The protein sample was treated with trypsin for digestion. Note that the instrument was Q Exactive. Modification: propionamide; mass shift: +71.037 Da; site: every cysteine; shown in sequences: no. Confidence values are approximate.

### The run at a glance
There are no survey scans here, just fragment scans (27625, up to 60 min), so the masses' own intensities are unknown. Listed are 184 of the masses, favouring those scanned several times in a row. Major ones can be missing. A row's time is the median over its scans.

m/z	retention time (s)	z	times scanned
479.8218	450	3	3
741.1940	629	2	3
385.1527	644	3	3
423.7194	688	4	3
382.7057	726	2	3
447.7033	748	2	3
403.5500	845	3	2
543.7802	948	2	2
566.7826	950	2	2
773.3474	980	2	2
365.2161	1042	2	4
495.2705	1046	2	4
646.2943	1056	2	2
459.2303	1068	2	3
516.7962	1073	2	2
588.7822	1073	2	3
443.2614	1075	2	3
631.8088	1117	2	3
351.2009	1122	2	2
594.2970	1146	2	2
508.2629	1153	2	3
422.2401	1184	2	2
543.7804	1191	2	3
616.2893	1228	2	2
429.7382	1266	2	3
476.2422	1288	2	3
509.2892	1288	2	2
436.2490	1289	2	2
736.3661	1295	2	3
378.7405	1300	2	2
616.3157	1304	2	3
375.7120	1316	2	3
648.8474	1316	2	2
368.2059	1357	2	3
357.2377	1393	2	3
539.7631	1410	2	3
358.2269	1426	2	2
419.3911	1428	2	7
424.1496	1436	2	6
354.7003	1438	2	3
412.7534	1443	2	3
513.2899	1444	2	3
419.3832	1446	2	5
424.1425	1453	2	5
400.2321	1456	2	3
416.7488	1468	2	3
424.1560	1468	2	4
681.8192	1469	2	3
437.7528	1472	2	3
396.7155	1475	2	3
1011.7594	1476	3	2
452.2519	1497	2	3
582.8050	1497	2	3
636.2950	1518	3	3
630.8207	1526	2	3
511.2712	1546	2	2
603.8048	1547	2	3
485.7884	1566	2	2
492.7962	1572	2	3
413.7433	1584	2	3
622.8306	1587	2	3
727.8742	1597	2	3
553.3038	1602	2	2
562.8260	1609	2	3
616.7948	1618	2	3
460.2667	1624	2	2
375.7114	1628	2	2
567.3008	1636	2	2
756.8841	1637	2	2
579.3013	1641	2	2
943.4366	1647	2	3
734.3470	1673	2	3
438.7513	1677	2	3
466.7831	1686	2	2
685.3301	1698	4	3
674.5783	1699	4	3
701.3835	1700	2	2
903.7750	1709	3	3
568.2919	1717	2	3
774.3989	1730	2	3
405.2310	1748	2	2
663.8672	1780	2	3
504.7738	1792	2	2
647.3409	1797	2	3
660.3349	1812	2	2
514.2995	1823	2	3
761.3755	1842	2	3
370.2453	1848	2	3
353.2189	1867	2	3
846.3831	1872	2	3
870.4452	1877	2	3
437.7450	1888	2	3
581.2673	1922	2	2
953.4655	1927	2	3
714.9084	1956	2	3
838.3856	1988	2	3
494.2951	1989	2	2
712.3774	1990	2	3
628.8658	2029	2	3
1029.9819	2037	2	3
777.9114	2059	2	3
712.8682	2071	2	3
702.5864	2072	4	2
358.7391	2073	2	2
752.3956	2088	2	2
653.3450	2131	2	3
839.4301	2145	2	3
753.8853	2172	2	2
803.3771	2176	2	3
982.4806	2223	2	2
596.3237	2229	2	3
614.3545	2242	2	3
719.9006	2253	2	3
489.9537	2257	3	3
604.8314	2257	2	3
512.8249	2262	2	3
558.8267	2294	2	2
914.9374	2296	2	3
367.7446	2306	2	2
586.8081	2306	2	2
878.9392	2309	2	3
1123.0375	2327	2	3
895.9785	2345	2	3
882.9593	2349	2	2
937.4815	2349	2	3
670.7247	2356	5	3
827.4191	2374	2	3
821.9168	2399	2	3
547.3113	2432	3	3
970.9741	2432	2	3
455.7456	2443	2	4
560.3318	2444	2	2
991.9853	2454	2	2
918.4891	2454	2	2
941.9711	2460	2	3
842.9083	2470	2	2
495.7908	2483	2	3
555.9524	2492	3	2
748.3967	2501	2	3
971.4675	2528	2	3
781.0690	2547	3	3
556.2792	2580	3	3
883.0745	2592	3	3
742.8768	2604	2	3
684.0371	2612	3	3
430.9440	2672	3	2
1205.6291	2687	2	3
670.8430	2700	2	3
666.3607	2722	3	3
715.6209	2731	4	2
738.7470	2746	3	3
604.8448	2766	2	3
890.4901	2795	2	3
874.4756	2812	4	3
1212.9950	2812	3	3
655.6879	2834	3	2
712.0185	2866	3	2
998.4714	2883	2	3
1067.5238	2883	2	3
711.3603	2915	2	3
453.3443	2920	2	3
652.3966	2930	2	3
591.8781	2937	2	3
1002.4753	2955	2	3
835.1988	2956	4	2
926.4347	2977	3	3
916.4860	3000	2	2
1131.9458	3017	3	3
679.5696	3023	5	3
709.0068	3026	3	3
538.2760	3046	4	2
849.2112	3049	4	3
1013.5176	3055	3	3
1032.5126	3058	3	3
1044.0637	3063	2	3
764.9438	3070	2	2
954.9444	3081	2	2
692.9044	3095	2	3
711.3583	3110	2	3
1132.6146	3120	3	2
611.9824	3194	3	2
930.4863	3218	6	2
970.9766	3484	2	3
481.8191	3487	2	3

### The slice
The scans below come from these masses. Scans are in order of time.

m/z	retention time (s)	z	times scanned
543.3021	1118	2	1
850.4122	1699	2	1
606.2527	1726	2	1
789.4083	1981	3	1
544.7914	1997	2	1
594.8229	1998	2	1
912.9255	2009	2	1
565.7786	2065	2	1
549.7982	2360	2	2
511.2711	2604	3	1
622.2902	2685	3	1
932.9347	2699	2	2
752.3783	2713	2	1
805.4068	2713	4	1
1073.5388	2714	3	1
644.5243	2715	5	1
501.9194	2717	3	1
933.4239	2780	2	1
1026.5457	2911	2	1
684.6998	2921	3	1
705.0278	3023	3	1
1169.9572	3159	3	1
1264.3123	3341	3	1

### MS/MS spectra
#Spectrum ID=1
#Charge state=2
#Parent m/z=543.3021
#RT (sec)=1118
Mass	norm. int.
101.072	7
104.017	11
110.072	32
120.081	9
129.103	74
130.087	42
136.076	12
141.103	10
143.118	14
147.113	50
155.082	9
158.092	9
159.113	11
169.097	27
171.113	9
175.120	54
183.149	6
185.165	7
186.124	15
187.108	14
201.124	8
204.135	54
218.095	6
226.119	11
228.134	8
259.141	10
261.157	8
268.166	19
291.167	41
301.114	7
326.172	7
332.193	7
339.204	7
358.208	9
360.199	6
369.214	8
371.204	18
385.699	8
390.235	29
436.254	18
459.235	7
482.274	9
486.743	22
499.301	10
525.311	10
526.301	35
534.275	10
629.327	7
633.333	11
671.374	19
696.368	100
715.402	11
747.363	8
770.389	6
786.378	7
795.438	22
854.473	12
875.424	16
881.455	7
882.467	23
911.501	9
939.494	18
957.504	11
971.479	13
Peak labels: 147.113 [y1] | 204.135 [y2] | 291.167 [y3] | 390.235 [y4] | 715.402 [y7] | 436.254 [y8++] | 371.204 [b3] | 696.368 [b6] | 795.438 [b7] | 882.467 [b8] | 939.494 [b9] | 129.103 [y1-H2O] | 130.087 [y1-NH3] | 186.124 [y2-H2O] | 854.473 [y8-NH3] | 187.108 [a2] | 911.501 [a9] | 326.172 [PLD internal] | 482.274 [DRPL internal]
Rank 1: VDRPLDVSGK
P(correct): 99%

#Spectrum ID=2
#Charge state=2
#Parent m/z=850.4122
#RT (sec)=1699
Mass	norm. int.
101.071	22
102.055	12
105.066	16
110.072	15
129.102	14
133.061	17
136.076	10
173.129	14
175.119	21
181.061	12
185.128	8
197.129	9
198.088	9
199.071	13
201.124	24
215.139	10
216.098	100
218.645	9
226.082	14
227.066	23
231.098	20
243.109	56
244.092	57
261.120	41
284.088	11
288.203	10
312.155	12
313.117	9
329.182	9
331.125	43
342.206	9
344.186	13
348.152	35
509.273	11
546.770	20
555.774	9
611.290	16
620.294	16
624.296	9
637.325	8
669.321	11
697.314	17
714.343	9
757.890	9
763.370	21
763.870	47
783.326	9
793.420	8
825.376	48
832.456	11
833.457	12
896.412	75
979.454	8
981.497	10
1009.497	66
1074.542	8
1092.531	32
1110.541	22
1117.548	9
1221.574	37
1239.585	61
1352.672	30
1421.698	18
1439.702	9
Peak labels: 133.061 [y1] | 261.120 [y2] | 348.152 [y3] | 201.124 [b2] | 697.314 [b6] | 825.376 [b7] | 896.412 [b8] | 1009.497 [b9] | 1110.541 [b10] | 555.774 [b10++] | 1239.585 [b11] | 620.294 [b11++] | 1352.672 [b12] | 1439.702 [b13] | 243.109 [y2-H2O] | 244.092 [y2-NH3] | 331.125 [y3-NH3] | 312.155 [b3-H2O] | 1092.531 [b10-H2O] | 546.770 [b10-H2O++] | 1221.574 [b11-H2O] | 611.290 [b11-H2O++] | 1421.698 [b13-H2O] | 173.129 [a2] | 669.321 [a6] | 981.497 [a9] | 185.128 [AL internal] | 197.129 [LT-H2O internal] | 198.088 [SQ-H2O internal] | 215.139 [LT internal] | 216.098 [SQ internal] | 231.098 [ET internal] | 329.182 [LSQ internal] | 101.071 [imm(Q)] | 102.055 [imm(E)] | 110.072 [imm(H)]
Rank 1: ISEETHQALTELSQN
P(correct): 99%

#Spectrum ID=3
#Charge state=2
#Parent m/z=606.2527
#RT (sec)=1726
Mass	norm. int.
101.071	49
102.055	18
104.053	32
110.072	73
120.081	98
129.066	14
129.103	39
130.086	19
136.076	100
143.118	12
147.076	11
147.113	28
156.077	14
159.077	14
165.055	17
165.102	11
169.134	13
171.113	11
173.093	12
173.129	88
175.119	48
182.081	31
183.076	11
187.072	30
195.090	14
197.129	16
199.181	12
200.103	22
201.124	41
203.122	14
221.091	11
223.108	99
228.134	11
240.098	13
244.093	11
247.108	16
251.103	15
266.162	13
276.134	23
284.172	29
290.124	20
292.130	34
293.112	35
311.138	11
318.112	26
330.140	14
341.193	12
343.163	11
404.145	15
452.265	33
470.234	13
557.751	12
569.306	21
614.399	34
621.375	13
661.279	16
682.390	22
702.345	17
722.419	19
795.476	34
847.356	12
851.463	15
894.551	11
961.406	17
Peak labels: 147.113 [y1] | 284.172 [y2] | 661.279 [y5] | 847.356 [y6] | 961.406 [y7] | 251.103 [b2] | 129.103 [y1-H2O] | 130.086 [y1-NH3] | 266.162 [y2-H2O] | 223.108 [a2] | 104.053 [imm(M)] | 110.072 [imm(H)] | 136.076 [imm(Y)]
Rank 1: SYNWDMMHK
P(correct): 99%

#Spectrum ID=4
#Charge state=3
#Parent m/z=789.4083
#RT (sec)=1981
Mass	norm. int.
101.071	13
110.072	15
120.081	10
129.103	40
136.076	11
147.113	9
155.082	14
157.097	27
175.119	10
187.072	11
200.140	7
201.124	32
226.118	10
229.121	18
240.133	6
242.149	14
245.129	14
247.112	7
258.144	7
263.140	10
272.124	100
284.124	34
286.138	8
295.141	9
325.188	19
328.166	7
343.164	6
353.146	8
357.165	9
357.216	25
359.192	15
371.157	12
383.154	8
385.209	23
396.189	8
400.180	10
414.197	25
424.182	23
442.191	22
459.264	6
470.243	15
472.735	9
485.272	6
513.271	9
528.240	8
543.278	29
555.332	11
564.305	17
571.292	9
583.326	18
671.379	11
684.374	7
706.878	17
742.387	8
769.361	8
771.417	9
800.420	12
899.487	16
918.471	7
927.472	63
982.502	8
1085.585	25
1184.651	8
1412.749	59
Peak labels: 147.113 [y1] | 359.192 [y3] | 543.278 [y5] | 671.379 [y6] | 800.420 [y7] | 899.487 [y8] | 1085.585 [y10] | 1184.651 [y11] | 1412.749 [y13] | 706.878 [y13++] | 927.472 [y18++] | 157.097 [b2] | 272.124 [b3] | 385.209 [b4] | 513.271 [b5] | 263.140 [y5-H2O++] | 918.471 [y18-H2O++] | 982.502 [y19-H2O++] | 129.103 [a2] | 357.216 [a4] | 485.272 [a5] | 155.082 [PG internal] | 187.072 [GE internal] | 201.124 [DL-CO internal] | 226.118 [QP internal] | 229.121 [DL internal] | 240.133 [EK-H2O internal] | 242.149 [LQ internal] | 258.144 [EK internal] | 284.124 [PGE internal] | 371.157 [PGES internal] | 442.191 [PGESA internal] | 101.071 [imm(Q)]
Rank 1: GVDLQPGESAPMVSVVEKPSPDK
P(correct): 90%

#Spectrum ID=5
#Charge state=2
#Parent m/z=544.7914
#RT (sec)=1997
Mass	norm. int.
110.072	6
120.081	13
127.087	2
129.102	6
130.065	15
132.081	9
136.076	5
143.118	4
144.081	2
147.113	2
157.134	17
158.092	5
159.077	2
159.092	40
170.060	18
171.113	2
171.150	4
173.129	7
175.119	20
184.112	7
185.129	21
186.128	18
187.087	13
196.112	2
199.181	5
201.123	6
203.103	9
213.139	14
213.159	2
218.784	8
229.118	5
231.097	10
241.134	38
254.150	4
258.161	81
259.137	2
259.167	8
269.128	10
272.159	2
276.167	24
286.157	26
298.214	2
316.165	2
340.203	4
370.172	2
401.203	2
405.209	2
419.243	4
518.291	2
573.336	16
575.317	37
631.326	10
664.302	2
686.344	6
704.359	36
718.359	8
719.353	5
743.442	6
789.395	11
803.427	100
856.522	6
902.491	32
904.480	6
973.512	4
Peak labels: 175.119 [y1] | 276.167 [y2] | 405.209 [y3] | 518.291 [y4] | 575.317 [y5] | 704.359 [y6] | 803.427 [y7] | 902.491 [y8] | 286.157 [b2] | 158.092 [y1-NH3] | 259.137 [y2-NH3] | 686.344 [y6-H2O] | 258.161 [a2] | 143.118 [GI-CO internal] | 171.113 [GI internal] | 201.123 [VE-CO internal] | 203.103 [ET-CO internal] | 229.118 [VE internal] | 231.097 [ET internal] | 401.203 [GIET internal] | 159.092 [imm(W)]
Rank 1: WVVEGIETR
P(correct): 99%

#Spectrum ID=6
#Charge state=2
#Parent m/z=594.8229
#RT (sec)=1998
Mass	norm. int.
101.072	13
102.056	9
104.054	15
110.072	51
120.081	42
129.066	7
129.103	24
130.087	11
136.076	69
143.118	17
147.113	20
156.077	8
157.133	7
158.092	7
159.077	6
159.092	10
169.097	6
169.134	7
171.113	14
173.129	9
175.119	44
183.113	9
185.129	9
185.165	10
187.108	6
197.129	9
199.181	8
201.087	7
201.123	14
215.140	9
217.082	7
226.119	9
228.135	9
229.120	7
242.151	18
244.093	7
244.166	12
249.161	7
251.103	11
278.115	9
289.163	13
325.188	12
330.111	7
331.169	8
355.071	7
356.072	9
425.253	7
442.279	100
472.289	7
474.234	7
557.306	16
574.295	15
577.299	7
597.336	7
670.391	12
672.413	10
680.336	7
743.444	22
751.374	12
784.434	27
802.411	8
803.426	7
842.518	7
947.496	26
Peak labels: 175.119 [y1] | 442.279 [y4] | 557.306 [y5] | 670.391 [y6] | 784.434 [y7] | 947.496 [y8] | 129.066 [b2] | 242.151 [b3] | 158.092 [y1-NH3] | 425.253 [y4-NH3] | 101.072 [a2] | 136.076 [imm(Y)]
Rank 1: AGLYNLDPAVR
P(correct): 50%
Other possibilities: AGIYNLDPAVR [50%]
These differ only by I and L, which have the same mass.

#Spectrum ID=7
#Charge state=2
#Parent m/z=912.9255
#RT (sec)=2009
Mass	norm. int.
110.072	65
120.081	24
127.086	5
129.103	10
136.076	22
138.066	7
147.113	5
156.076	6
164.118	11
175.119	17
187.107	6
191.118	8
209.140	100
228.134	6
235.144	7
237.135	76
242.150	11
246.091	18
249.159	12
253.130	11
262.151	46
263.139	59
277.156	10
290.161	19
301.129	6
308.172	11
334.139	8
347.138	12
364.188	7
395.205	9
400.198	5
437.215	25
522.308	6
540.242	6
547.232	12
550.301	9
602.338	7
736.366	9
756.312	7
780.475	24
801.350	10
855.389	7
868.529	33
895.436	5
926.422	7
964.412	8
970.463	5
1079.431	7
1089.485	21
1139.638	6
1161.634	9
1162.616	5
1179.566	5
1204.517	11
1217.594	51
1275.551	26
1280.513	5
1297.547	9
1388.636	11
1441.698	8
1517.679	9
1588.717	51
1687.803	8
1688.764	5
Peak labels: 175.119 [y1] | 262.151 [y2] | 540.242 [y4] | 756.312 [y6] | 855.389 [y7] | 926.422 [y8] | 1089.485 [y9] | 1204.517 [y10] | 1275.551 [y11] | 1388.636 [y12] | 1517.679 [y13] | 1588.717 [y14] | 237.135 [b2] | 308.172 [b3] | 437.215 [b4] | 550.301 [b5] | 736.366 [b7] | 970.463 [b9] | 290.161 [b3-H2O] | 209.140 [a2] | 522.308 [a5] | 187.107 [VS internal] | 110.072 [imm(H)] | 136.076 [imm(Y)]
Rank 1: HVAEIADYAVSEYDSR
P(correct): 99%

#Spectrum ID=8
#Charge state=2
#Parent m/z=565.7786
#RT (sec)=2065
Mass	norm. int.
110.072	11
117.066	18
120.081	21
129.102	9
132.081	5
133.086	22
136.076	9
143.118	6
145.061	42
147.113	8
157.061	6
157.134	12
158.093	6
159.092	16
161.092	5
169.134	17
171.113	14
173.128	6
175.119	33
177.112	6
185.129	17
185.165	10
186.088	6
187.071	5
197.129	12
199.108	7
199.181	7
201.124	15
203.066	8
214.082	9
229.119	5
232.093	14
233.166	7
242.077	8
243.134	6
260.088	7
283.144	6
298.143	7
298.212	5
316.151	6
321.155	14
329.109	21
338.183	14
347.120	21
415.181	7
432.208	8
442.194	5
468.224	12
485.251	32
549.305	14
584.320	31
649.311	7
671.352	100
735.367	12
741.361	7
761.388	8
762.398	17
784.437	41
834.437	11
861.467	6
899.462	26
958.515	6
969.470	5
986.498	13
Peak labels: 175.119 [y1] | 338.183 [y2] | 485.251 [y3] | 584.320 [y4] | 671.352 [y5] | 784.437 [y6] | 899.462 [y7] | 986.498 [y8] | 145.061 [b2] | 232.093 [b3] | 347.120 [b4] | 158.093 [y1-NH3] | 321.155 [y2-NH3] | 468.224 [y3-NH3] | 969.470 [y8-NH3] | 214.082 [b3-H2O] | 329.109 [b4-H2O] | 442.194 [b5-H2O] | 117.066 [a2] | 173.128 [LS-CO internal] | 201.124 [LS internal] | 203.066 [SD internal] | 229.119 [DL internal] | 242.077 [GSD-H2O internal] | 260.088 [GSD internal] | 298.143 [SDL-H2O internal] | 316.151 [SDL internal] | 120.081 [imm(F)] | 136.076 [imm(Y)]
Rank 1: SGSDLSVFYR
P(correct): 99%

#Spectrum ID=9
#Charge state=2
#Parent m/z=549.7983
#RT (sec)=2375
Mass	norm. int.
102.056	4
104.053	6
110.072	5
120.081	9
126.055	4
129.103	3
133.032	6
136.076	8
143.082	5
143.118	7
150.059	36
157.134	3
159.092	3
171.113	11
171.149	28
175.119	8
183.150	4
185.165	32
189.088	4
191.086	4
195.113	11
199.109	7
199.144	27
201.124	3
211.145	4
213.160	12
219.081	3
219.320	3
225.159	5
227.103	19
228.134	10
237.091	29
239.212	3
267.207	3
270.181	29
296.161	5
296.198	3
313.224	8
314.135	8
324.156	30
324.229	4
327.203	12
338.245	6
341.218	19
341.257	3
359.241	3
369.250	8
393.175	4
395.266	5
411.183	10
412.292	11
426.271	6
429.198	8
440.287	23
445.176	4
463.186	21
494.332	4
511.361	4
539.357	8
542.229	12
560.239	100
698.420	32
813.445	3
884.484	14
Peak labels: 150.059 [y1] | 237.091 [y2] | 463.186 [y4] | 560.239 [y5] | 199.144 [b2] | 270.181 [b3] | 369.250 [b4] | 426.271 [b5] | 539.357 [b6] | 219.081 [y2-H2O] | 445.176 [y4-H2O] | 542.229 [y5-H2O] | 171.149 [a2] | 341.257 [a4] | 511.361 [a6] | 143.118 [VA-CO internal] | 171.113 [VA internal] | 183.150 [LP-CO internal] | 195.113 [PP internal] | 199.109 [PE-CO internal] | 211.145 [LP internal] | 227.103 [PE internal] | 228.134 [AVG internal] | 314.135 [PES internal] | 324.156 [PPE internal] | 327.203 [VAVG internal] | 341.218 [AVGL internal] | 102.056 [imm(E)] | 104.053 [imm(M)]
Rank 1: VVAVGLPPESM
P(correct): 99%

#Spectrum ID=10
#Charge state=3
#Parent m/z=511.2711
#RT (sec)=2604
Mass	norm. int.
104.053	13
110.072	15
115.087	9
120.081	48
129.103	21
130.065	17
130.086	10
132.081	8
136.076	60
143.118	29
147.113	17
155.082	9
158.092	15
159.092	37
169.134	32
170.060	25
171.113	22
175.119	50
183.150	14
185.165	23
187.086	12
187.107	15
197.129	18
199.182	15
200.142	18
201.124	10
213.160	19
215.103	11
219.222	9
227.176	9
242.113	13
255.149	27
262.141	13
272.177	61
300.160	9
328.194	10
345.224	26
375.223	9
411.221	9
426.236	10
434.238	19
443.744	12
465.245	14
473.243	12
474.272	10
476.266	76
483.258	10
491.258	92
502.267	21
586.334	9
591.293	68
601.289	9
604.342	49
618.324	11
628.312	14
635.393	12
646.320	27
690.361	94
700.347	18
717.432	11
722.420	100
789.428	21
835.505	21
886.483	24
Peak labels: 175.119 [y1] | 345.224 [y3] | 476.266 [y4] | 591.293 [y5] | 690.361 [y6] | 789.428 [y7] | 886.483 [y8] | 443.744 [y8++] | 242.113 [b3] | 426.236 [b5] | 483.258 [b6] | 646.320 [b7] | 158.092 [y1-NH3] | 465.245 [b6-H2O] | 628.312 [b7-H2O] | 618.324 [a7] | 411.221 [PVVD internal] | 502.267 [PLAGY internal] | 104.053 [imm(M)] | 136.076 [imm(Y)]
Rank 1: SGPLAGYPVVDMGIR
P(correct): 99%

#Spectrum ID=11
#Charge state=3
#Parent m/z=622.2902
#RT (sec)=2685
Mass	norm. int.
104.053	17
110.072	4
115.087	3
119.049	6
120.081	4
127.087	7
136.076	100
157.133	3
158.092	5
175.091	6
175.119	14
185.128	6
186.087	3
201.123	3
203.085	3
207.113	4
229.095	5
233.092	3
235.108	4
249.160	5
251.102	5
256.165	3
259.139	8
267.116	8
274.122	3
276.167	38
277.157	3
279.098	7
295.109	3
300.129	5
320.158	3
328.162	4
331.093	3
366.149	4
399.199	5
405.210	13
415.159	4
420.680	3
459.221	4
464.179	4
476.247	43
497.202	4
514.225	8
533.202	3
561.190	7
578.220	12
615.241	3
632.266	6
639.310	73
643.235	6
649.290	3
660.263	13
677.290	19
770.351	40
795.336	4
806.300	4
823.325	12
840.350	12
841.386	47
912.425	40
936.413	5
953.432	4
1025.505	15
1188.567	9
Peak labels: 175.119 [y1] | 276.167 [y2] | 405.210 [y3] | 476.247 [y4] | 639.310 [y5] | 320.158 [y5++] | 770.351 [y6] | 841.386 [y7] | 912.425 [y8] | 1025.505 [y9] | 1188.567 [y10] | 279.098 [b2] | 464.179 [b4] | 578.220 [b5] | 677.290 [b6] | 840.350 [b7] | 953.432 [b8] | 158.092 [y1-NH3] | 259.139 [y2-NH3] | 459.221 [y4-NH3] | 561.190 [b5-NH3] | 660.263 [b6-NH3] | 823.325 [b7-NH3] | 936.413 [b8-NH3] | 251.102 [a2] | 649.290 [a6] | 157.133 [LA-CO internal] | 175.091 [AM-CO internal] | 185.128 [LA internal] | 186.087 [AN internal] | 203.085 [AM internal] | 207.113 [YA-CO internal] | 229.095 [NN internal] | 235.108 [YA internal] | 249.160 [YL-CO internal] | 256.165 [LAA internal] | 267.116 [MY-CO internal] | 274.122 [AAM internal] | 277.157 [YL internal] | 295.109 [MY internal] | 300.129 [ANN internal] | 328.162 [NNV internal] | 366.149 [AMY internal] | 399.199 [ANNV internal] | 415.159 [DANN internal] | 104.053 [imm(M)] | 136.076 [imm(Y)]
Rank 1: YDANNVYLAAMYAETR
P(correct): 99%

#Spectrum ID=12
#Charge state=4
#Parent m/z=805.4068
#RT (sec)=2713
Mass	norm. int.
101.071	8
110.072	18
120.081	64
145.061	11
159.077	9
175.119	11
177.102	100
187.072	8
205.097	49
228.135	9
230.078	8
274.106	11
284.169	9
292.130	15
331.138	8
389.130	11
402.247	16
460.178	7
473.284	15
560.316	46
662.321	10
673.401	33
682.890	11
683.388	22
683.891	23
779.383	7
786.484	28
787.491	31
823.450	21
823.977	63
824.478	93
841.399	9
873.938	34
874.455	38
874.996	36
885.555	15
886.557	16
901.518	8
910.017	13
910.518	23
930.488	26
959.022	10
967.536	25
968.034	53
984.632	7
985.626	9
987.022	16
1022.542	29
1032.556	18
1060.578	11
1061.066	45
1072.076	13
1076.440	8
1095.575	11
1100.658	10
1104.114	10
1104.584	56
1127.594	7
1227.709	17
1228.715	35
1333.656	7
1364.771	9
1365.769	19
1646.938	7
Peak labels: 284.169 [y2] | 841.399 [y7] | 1333.656 [y11] | 873.938 [y15++] | 930.488 [y16++] | 987.022 [y17++] | 1022.542 [y18++] | 1072.076 [y19++] | 159.077 [b2] | 1076.440 [b11] | 779.383 [y13-NH3++] | 1127.594 [y20-NH3++] | 101.071 [imm(Q)] | 110.072 [imm(H)] | 120.081 [imm(F)]
Rank 1: GTNDSGSTEVQVALLTAQINHLQGHFSEHK
P(correct): 90%
Likely co-fragmented peptide: GFSGEDATPALHGADVVLISAGVAR, charge 3, m/z 804.09; its peaks: 175.119 [y1] | 205.097 [b2] | 292.130 [b3] | 402.247 [y4] | 473.284 [y5] | 560.316 [y6] | 673.401 [y7] | 786.484 [y8] | 885.555 [y9] | 1227.709 [y13] | 1364.771 [y14]

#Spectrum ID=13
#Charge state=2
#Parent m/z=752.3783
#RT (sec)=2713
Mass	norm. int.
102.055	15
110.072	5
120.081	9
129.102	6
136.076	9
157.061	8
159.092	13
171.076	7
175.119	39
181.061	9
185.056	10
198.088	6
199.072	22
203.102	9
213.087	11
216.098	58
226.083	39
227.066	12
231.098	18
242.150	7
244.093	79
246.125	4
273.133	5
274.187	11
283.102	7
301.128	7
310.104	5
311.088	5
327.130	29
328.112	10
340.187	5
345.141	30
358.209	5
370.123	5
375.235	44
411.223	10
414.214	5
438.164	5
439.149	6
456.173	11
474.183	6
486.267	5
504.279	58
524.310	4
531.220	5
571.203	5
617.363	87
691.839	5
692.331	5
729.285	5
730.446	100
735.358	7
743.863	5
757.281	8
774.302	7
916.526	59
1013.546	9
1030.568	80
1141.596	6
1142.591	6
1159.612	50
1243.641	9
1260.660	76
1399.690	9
Peak labels: 175.119 [y1] | 274.187 [y2] | 375.235 [y3] | 504.279 [y4] | 617.363 [y5] | 730.446 [y6] | 916.526 [y7] | 1030.568 [y8] | 1159.612 [y9] | 1260.660 [y10] | 244.093 [b2] | 345.141 [b3] | 474.183 [b4] | 774.302 [b6] | 358.209 [y3-NH3] | 486.267 [y4-H2O] | 1013.546 [y8-NH3] | 1141.596 [y9-H2O] | 1142.591 [y9-NH3] | 1243.641 [y10-NH3] | 226.083 [b2-H2O] | 227.066 [b2-NH3] | 327.130 [b3-H2O] | 328.112 [b3-NH3] | 456.173 [b4-H2O] | 571.203 [b5-NH3] | 757.281 [b6-NH3] | 216.098 [a2] | 743.863 [precursor-NH3++] | 203.102 [ET-CO internal] | 213.087 [ET-H2O internal] | 231.098 [ET internal] | 273.133 [NW-CO internal] | 301.128 [NW internal] | 414.214 [NWL internal] | 531.220 [TENW internal] | 102.055 [imm(E)] | 159.092 [imm(W)]
Rank 1: NETENWLLETVR
P(correct): 99%

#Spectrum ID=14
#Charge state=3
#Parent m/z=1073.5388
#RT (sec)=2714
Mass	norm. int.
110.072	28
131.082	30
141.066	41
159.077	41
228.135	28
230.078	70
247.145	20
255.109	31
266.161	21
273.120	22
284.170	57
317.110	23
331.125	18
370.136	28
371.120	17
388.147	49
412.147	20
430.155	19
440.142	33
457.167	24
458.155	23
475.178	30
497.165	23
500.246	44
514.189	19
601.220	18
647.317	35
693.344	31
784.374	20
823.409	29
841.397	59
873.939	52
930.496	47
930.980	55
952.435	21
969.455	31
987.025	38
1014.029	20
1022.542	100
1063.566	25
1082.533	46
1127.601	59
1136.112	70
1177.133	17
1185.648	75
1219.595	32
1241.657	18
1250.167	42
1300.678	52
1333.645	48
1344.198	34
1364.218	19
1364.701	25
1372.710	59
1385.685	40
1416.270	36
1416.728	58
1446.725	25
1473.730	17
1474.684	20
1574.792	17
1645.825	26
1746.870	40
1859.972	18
Same neutral mass as scan 12, at another charge and at about the same time. The peaks in common include scan 12's b2, y2, y7, y11, y15++, y17++ and y18++.
Peak labels: 284.170 [y2] | 500.246 [y4] | 647.317 [y5] | 784.374 [y6] | 841.397 [y7] | 969.455 [y8] | 1082.533 [y9] | 1219.595 [y10] | 1333.645 [y11] | 1446.725 [y12] | 1574.792 [y13] | 1645.825 [y14] | 823.409 [y14++] | 1746.870 [y15] | 873.939 [y15++] | 1859.972 [y16] | 987.025 [y17++] | 1022.542 [y18++] | 1136.112 [y20++] | 1185.648 [y21++] | 1250.167 [y22++] | 1300.678 [y23++] | 1344.198 [y24++] | 1372.710 [y25++] | 1473.730 [y27++] | 159.077 [b2] | 273.120 [b3] | 388.147 [b4] | 475.178 [b5] | 266.161 [y2-H2O] | 952.435 [y8-NH3] | 1014.029 [y18-NH3++] | 1063.566 [y19-NH3++] | 1127.601 [y20-NH3++] | 1177.133 [y21-NH3++] | 1241.657 [y22-NH3++] | 141.066 [b2-H2O] | 255.109 [b3-H2O] | 370.136 [b4-H2O] | 371.120 [b4-NH3] | 457.167 [b5-H2O] | 458.155 [b5-NH3] | 514.189 [b6-H2O] | 601.220 [b7-H2O] | 131.082 [a2] | 228.135 [VQ internal] | 230.078 [ND internal] | 317.110 [NDS internal] | 331.125 [TND internal] | 110.072 [imm(H)]
Rank 1: GTNDSGSTEVQVALLTAQINHLQGHFSEHK
P(correct): 99%

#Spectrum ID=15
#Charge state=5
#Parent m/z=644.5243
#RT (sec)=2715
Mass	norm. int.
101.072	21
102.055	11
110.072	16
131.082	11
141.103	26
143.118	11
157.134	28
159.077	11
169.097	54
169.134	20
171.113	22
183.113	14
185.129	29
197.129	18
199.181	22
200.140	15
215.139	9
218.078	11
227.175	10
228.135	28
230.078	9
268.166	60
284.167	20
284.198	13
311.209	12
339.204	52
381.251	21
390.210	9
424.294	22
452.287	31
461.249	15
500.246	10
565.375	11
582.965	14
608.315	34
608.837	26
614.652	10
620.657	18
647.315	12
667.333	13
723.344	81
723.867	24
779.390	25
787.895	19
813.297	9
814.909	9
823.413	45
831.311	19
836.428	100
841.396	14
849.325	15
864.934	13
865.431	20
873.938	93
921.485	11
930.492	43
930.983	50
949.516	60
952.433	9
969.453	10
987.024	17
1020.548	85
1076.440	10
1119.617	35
The same neutral mass as scan 14, in a different charge state and at about the same time. Shared peaks include scan 14's b2, y4, y5, y7, y8, y14++, y15++ and y17++.
Peak labels: 500.246 [y4] | 647.315 [y5] | 841.396 [y7] | 969.453 [y8] | 723.867 [y12++] | 787.895 [y13++] | 823.413 [y14++] | 873.938 [y15++] | 582.965 [y15+++] | 620.657 [y16+++] | 987.024 [y17++] | 159.077 [b2] | 849.325 [b9] | 1076.440 [b11] | 952.433 [y8-NH3] | 779.390 [y13-NH3++] | 814.909 [y14-NH3++] | 864.934 [y15-H2O++] | 865.431 [y15-NH3++] | 921.485 [y16-H2O++] | 831.311 [b9-H2O] | 131.082 [a2] | 284.198 [VAL internal] | 101.072 [imm(Q)] | 102.055 [imm(E)] | 110.072 [imm(H)]
Rank 1: GTNDSGSTEVQVALLTAQINHLQGHFSEHK
P(correct): 99%

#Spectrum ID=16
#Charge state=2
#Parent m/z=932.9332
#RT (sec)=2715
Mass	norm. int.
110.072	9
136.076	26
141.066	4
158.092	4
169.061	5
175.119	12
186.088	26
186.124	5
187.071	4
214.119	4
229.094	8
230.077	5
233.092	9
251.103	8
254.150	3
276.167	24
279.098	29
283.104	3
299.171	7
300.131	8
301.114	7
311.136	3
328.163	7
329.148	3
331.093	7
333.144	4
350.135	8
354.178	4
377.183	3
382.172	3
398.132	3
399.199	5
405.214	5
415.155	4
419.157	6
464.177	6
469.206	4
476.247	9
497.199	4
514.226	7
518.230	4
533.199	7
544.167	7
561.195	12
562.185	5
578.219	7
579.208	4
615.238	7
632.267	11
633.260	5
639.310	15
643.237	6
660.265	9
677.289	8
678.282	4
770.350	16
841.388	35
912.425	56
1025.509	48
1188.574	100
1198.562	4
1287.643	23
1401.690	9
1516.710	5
The same neutral mass as scan 11, in a different charge state. Recurring here: scan 11's y3, y4, y5, y6, y7, y8, y9 and y10.
Peak labels: 175.119 [y1] | 276.167 [y2] | 405.214 [y3] | 476.247 [y4] | 639.310 [y5] | 770.350 [y6] | 841.388 [y7] | 912.425 [y8] | 1025.509 [y9] | 1188.574 [y10] | 1287.643 [y11] | 1401.690 [y12] | 279.098 [b2] | 350.135 [b3] | 464.177 [b4] | 578.219 [b5] | 677.289 [b6] | 158.092 [y1-NH3] | 561.195 [b5-NH3] | 660.265 [b6-NH3] | 251.103 [a2] | 186.088 [AN internal] | 186.124 [NV-CO internal] | 187.071 [DA internal] | 214.119 [NV internal] | 229.094 [NN internal] | 300.131 [ANN internal] | 301.114 [DAN internal] | 328.163 [NNV internal] | 377.183 [NVY internal] | 399.199 [ANNV internal] | 415.155 [DANN internal] | 136.076 [imm(Y)]
Rank 1: YDANNVYLAAMYAETR
P(correct): 99%

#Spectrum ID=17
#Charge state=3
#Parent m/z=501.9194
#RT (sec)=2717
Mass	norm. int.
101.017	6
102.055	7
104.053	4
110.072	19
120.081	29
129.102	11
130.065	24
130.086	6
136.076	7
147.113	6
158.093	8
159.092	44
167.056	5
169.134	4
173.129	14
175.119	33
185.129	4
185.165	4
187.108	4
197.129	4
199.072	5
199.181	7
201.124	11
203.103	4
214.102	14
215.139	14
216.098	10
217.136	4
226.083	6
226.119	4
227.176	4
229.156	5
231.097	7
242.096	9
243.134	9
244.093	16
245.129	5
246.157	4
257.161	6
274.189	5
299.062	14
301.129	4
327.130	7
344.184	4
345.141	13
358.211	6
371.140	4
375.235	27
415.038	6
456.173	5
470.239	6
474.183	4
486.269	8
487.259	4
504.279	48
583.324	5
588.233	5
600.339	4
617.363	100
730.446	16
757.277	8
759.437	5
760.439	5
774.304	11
Same neutral mass as scan 13, in a different charge state and at about the same time. The peaks in common include that scan's b4, b6, y1, y2, y3, y4, y5 and y6.
Peak labels: 175.119 [y1] | 274.189 [y2] | 375.235 [y3] | 504.279 [y4] | 617.363 [y5] | 730.446 [y6] | 244.093 [b2] | 345.141 [b3] | 474.183 [b4] | 588.233 [b5] | 774.304 [b6] | 158.093 [y1-NH3] | 257.161 [y2-NH3] | 358.211 [y3-NH3] | 486.269 [y4-H2O] | 600.339 [y5-NH3] | 226.083 [b2-H2O] | 327.130 [b3-H2O] | 456.173 [b4-H2O] | 757.277 [b6-NH3] | 216.098 [a2] | 173.129 [TV-CO internal] | 199.181 [LL-CO internal] | 201.124 [TV internal] | 203.103 [ET-CO internal] | 215.139 [LE-CO internal] | 227.176 [LL internal] | 231.097 [ET internal] | 243.134 [LE internal] | 301.129 [NW internal] | 344.184 [LET internal] | 102.055 [imm(E)] | 159.092 [imm(W)]
Rank 1: NETENWLLETVR
P(correct): 99%

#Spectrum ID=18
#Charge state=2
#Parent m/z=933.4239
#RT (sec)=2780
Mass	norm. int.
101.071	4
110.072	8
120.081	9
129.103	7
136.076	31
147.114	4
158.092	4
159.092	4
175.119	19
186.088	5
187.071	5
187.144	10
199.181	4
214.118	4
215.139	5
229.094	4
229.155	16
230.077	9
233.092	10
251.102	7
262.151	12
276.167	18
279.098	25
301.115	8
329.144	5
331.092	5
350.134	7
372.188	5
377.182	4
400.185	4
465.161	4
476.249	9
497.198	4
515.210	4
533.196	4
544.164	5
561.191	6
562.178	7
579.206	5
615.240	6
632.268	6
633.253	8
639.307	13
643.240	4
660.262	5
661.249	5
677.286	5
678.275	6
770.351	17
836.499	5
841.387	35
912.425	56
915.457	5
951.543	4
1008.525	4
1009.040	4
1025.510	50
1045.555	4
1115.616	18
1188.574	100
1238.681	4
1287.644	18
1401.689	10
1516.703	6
Against scan 16, the neutral mass is about 0.98 Da heavier. Recurring here: that scan's y5, y6, y7, y8, y9, y10, y11 and y12. Shifted by that mass: scan 16's b4 to 465.161, b5 to 579.206, b6 to 678.275.
Peak labels: 175.119 [y1] | 276.167 [y2] | 476.249 [y4] | 639.307 [y5] | 770.351 [y6] | 841.387 [y7] | 912.425 [y8] | 1025.510 [y9] | 1188.574 [y10] | 1287.644 [y11] | 1401.689 [y12] | 1516.703 [y13] | 279.098 [b2] | 350.134 [b3] | 465.161 [b4] | 579.206 [b5] | 678.275 [b6] | 158.092 [y1-NH3] | 561.191 [b5-H2O] | 562.178 [b5-NH3] | 660.262 [b6-H2O] | 661.249 [b6-NH3] | 251.102 [a2] | 187.071 [DA internal] | 214.118 [NV internal] | 230.077 [N[Deamidated]N internal] | 301.115 [AN[Deamidated]N internal] | 329.144 [N[Deamidated]NV internal] | 377.182 [NVY internal] | 400.185 [AN[Deamidated]NV internal] | 136.076 [imm(Y)]
Rank 1: YDAN[Deamidated]NVYLAAMYAETR
P(correct): 99%

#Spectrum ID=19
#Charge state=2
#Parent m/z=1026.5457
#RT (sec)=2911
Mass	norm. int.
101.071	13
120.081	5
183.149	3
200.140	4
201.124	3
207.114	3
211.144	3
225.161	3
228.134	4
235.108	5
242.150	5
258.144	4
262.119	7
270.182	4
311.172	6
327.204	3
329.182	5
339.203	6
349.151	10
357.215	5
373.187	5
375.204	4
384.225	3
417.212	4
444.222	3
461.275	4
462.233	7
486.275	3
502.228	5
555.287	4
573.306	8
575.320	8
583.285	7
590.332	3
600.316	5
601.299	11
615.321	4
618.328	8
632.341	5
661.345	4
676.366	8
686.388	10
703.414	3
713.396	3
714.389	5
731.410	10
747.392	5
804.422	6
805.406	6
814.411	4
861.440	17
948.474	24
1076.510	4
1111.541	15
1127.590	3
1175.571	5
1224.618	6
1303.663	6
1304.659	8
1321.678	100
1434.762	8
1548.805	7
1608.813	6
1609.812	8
Peak labels: 461.275 [y4] | 575.320 [y5] | 676.366 [y6] | 747.392 [y7] | 804.422 [y8] | 861.440 [y9] | 948.474 [y10] | 1111.541 [y11] | 1224.618 [y12] | 1321.678 [y13] | 661.345 [y13++] | 1434.762 [y14] | 1548.805 [y15] | 270.182 [b3] | 357.215 [b4] | 618.328 [b6] | 731.410 [b7] | 1303.663 [y13-H2O] | 1304.659 [y13-NH3] | 339.203 [b4-H2O] | 486.275 [b5-H2O] | 600.316 [b6-H2O] | 601.299 [b6-NH3] | 713.396 [b7-H2O] | 714.389 [b7-NH3] | 590.332 [a6] | 703.414 [a7] | 183.149 [LP-CO internal] | 200.140 [NL-CO internal] | 201.124 [IS internal] | 207.114 [SF-CO internal] | 211.144 [LP internal] | 228.134 [NL internal] | 235.108 [SF internal] | 258.144 [GIS internal] | 262.119 [FN internal] | 349.151 [SFN internal] | 375.204 [FNL internal] | 462.233 [ISFN internal] | 101.071 [imm(Q)] | 120.081 [imm(F)]
Rank 1: VGISFNLPLYSGGATNSQVK
P(correct): 50%
Other possibilities: VGLSFNLPLYSGGATNSQVK [50%]
These differ only by I and L, which have the same mass.

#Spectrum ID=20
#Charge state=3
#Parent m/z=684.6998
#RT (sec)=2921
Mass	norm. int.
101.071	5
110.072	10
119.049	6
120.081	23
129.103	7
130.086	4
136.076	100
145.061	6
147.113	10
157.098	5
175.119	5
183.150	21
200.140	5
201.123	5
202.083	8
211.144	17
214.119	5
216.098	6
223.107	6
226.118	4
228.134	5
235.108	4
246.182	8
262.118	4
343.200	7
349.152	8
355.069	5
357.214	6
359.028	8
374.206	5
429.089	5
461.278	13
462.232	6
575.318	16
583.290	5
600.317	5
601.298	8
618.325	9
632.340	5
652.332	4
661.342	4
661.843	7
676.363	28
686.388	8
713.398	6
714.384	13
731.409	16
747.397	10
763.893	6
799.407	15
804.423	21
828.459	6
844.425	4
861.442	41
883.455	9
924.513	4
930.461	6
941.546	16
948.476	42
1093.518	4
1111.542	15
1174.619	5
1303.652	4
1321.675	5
Peak labels: 147.113 [y1] | 246.182 [y2] | 575.318 [y5] | 676.363 [y6] | 747.397 [y7] | 374.206 [y7++] | 804.423 [y8] | 861.442 [y9] | 948.476 [y10] | 1111.542 [y11] | 1321.675 [y13] | 661.342 [y13++] | 157.098 [b2] | 357.214 [b4] | 618.325 [b6] | 731.409 [b7] | 828.459 [b8] | 941.546 [b9] | 130.086 [y1-NH3] | 844.425 [y9-NH3] | 930.461 [y10-H2O] | 1093.518 [y11-H2O] | 652.332 [y13-H2O++] | 600.317 [b6-H2O] | 601.298 [b6-NH3] | 713.398 [b7-H2O] | 714.384 [b7-NH3] | 924.513 [b9-NH3] | 1174.619 [b11-NH3] | 129.103 [a2] | 145.061 [SG internal] | 183.150 [LP-CO internal] | 200.140 [NL-CO internal] | 201.123 [IS internal] | 202.083 [NS internal] | 211.144 [LP internal] | 216.098 [TN internal] | 228.134 [NL internal] | 235.108 [SF internal] | 262.118 [FN internal] | 349.152 [SFN internal] | 462.232 [ISFN internal] | 101.071 [imm(Q)] | 120.081 [imm(F)] | 136.076 [imm(Y)] | 661.843 [y13++ isotope]
Rank 1: VGISFNLPLYSGGATNSQVK
P(correct): 50%
Other possibilities: VGLSFNLPLYSGGATNSQVK [50%]
These differ only by I and L, which have the same mass.

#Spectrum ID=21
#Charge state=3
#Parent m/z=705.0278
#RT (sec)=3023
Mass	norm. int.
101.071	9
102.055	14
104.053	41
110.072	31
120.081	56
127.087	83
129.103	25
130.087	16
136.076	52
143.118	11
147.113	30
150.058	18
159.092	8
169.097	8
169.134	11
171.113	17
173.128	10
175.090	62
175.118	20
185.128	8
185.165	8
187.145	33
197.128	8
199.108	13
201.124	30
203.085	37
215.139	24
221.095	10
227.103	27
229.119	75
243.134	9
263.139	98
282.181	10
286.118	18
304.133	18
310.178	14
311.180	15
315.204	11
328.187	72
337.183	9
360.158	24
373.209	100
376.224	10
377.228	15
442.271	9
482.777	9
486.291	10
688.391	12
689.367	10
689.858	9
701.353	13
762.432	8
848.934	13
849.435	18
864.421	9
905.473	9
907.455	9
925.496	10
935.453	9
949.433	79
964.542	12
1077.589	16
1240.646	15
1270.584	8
Peak labels: 147.113 [y1] | 373.209 [y3] | 486.291 [y4] | 688.391 [y6] | 1077.589 [y9] | 1240.646 [y10] | 848.934 [y14++] | 905.473 [y15++] | 203.085 [b2] | 304.133 [b3] | 129.103 [y1-H2O] | 130.087 [y1-NH3] | 175.090 [a2] | 102.055 [imm(E)] | 104.053 [imm(M)] | 110.072 [imm(H)] | 120.081 [imm(F)] | 136.076 [imm(Y)] | 849.435 [y14++ isotope]
Rank 1: AMTLFATHYFELTTLPEK
P(correct): 99%

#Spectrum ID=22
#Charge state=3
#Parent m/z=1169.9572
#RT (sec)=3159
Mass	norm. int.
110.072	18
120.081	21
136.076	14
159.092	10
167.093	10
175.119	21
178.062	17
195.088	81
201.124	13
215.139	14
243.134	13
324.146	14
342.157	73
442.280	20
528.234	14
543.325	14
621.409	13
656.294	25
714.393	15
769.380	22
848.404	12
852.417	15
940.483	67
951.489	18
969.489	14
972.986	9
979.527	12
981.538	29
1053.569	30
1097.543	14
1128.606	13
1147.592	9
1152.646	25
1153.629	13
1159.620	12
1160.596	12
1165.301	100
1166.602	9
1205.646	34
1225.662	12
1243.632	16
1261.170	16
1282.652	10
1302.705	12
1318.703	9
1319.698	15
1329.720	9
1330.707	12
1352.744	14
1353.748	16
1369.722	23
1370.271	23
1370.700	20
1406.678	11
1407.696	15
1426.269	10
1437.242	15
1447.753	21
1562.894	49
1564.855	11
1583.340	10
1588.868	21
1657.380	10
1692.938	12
Peak labels: 175.119 [y1] | 543.325 [y5] | 714.393 [y7] | 940.483 [y9] | 1053.569 [y10] | 1152.646 [y11] | 1352.744 [y13] | 1562.894 [y15] | 1205.646 [y22++] | 1369.722 [y25++] | 1426.269 [y26++] | 1583.340 [y28++] | 195.088 [b2] | 342.157 [b3] | 528.234 [b4] | 656.294 [b5] | 769.380 [b6] | 969.489 [b8] | 1097.543 [b9] | 972.986 [b16++] | 1261.170 [y23-NH3++] | 324.146 [b3-H2O] | 852.417 [b7-H2O] | 951.489 [b8-H2O] | 167.093 [a2] | 201.124 [TV internal] | 215.139 [LT internal] | 110.072 [imm(H)] | 120.081 [imm(F)] | 159.092 [imm(W)] | 1353.748 [y13 isotope]
Rank 1: GHFWQLTVQPIGWHQEPISIVLPEGNATPVR picked at isotope +1
P(correct): 99%

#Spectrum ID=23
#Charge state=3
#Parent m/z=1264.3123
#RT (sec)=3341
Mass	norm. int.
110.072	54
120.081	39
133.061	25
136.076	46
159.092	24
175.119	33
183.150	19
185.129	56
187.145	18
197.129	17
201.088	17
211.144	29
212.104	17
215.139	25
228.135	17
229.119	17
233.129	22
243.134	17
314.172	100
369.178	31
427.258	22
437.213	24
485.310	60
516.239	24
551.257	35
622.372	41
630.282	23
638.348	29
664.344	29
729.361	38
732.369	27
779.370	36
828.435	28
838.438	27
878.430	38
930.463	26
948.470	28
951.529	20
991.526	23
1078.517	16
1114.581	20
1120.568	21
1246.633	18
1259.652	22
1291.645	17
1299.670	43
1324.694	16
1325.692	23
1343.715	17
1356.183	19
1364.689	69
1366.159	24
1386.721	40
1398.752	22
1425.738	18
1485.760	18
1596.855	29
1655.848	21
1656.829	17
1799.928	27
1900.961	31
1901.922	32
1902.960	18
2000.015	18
Peak labels: 485.310 [y5] | 622.372 [y6] | 838.438 [y8] | 951.529 [y9] | 1114.581 [y10] | 1299.670 [y12] | 1398.752 [y13] | 1655.848 [y16] | 828.435 [y16++] | 1900.961 [y19] | 2000.015 [y20] | 1364.689 [y27++] | 185.129 [b2] | 314.172 [b3] | 427.258 [b4] | 948.470 [b9] | 1356.183 [y27-NH3++] | 930.463 [b9-H2O] | 183.150 [LP-CO internal] | 187.145 [LT-CO internal] | 197.129 [LT-H2O internal] | 201.088 [AE internal] | 211.144 [LP internal] | 215.139 [LT internal] | 229.119 [EV internal] | 243.134 [EI internal] | 369.178 [PDGV internal] | 110.072 [imm(H)] | 120.081 [imm(F)] | 136.076 [imm(Y)]
Rank 1: LAEIYTEAGLPDGVFNVVTGSGAEVGQYLTDHPGIAK picked at isotope +2
P(correct): 90%

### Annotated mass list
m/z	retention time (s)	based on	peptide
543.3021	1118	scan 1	VDRPLDVSGK
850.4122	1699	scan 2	ISEETHQALTELSQN
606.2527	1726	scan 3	SYNWDMMHK
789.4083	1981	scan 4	GVDLQPGESAPMVSVVEKPSPDK
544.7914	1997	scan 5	WVVEGIETR
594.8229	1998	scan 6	AGLYNLDPAVR (I or L uncertain)
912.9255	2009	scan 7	HVAEIADYAVSEYDSR
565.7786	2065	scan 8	SGSDLSVFYR
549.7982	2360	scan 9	VVAVGLPPESM
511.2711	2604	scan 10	SGPLAGYPVVDMGIR
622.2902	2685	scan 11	YDANNVYLAAMYAETR
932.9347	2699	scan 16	YDANNVYLAAMYAETR
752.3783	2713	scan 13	NETENWLLETVR
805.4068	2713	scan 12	GTNDSGSTEVQVALLTAQINHLQGHFSEHK
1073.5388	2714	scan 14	GTNDSGSTEVQVALLTAQINHLQGHFSEHK
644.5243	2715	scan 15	GTNDSGSTEVQVALLTAQINHLQGHFSEHK
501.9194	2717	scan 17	NETENWLLETVR
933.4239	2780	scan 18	YDAN[Deamidated]NVYLAAMYAETR
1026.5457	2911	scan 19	VGISFNLPLYSGGATNSQVK (I or L uncertain)
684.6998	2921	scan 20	VGISFNLPLYSGGATNSQVK (I or L uncertain)
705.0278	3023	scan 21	AMTLFATHYFELTTLPEK
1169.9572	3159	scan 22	GHFWQLTVQPIGWHQEPISIVLPEGNATPVR picked at isotope +1
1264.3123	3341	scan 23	LAEIYTEAGLPDGVFNVVTGSGAEVGQYLTDHPGIAK picked at isotope +2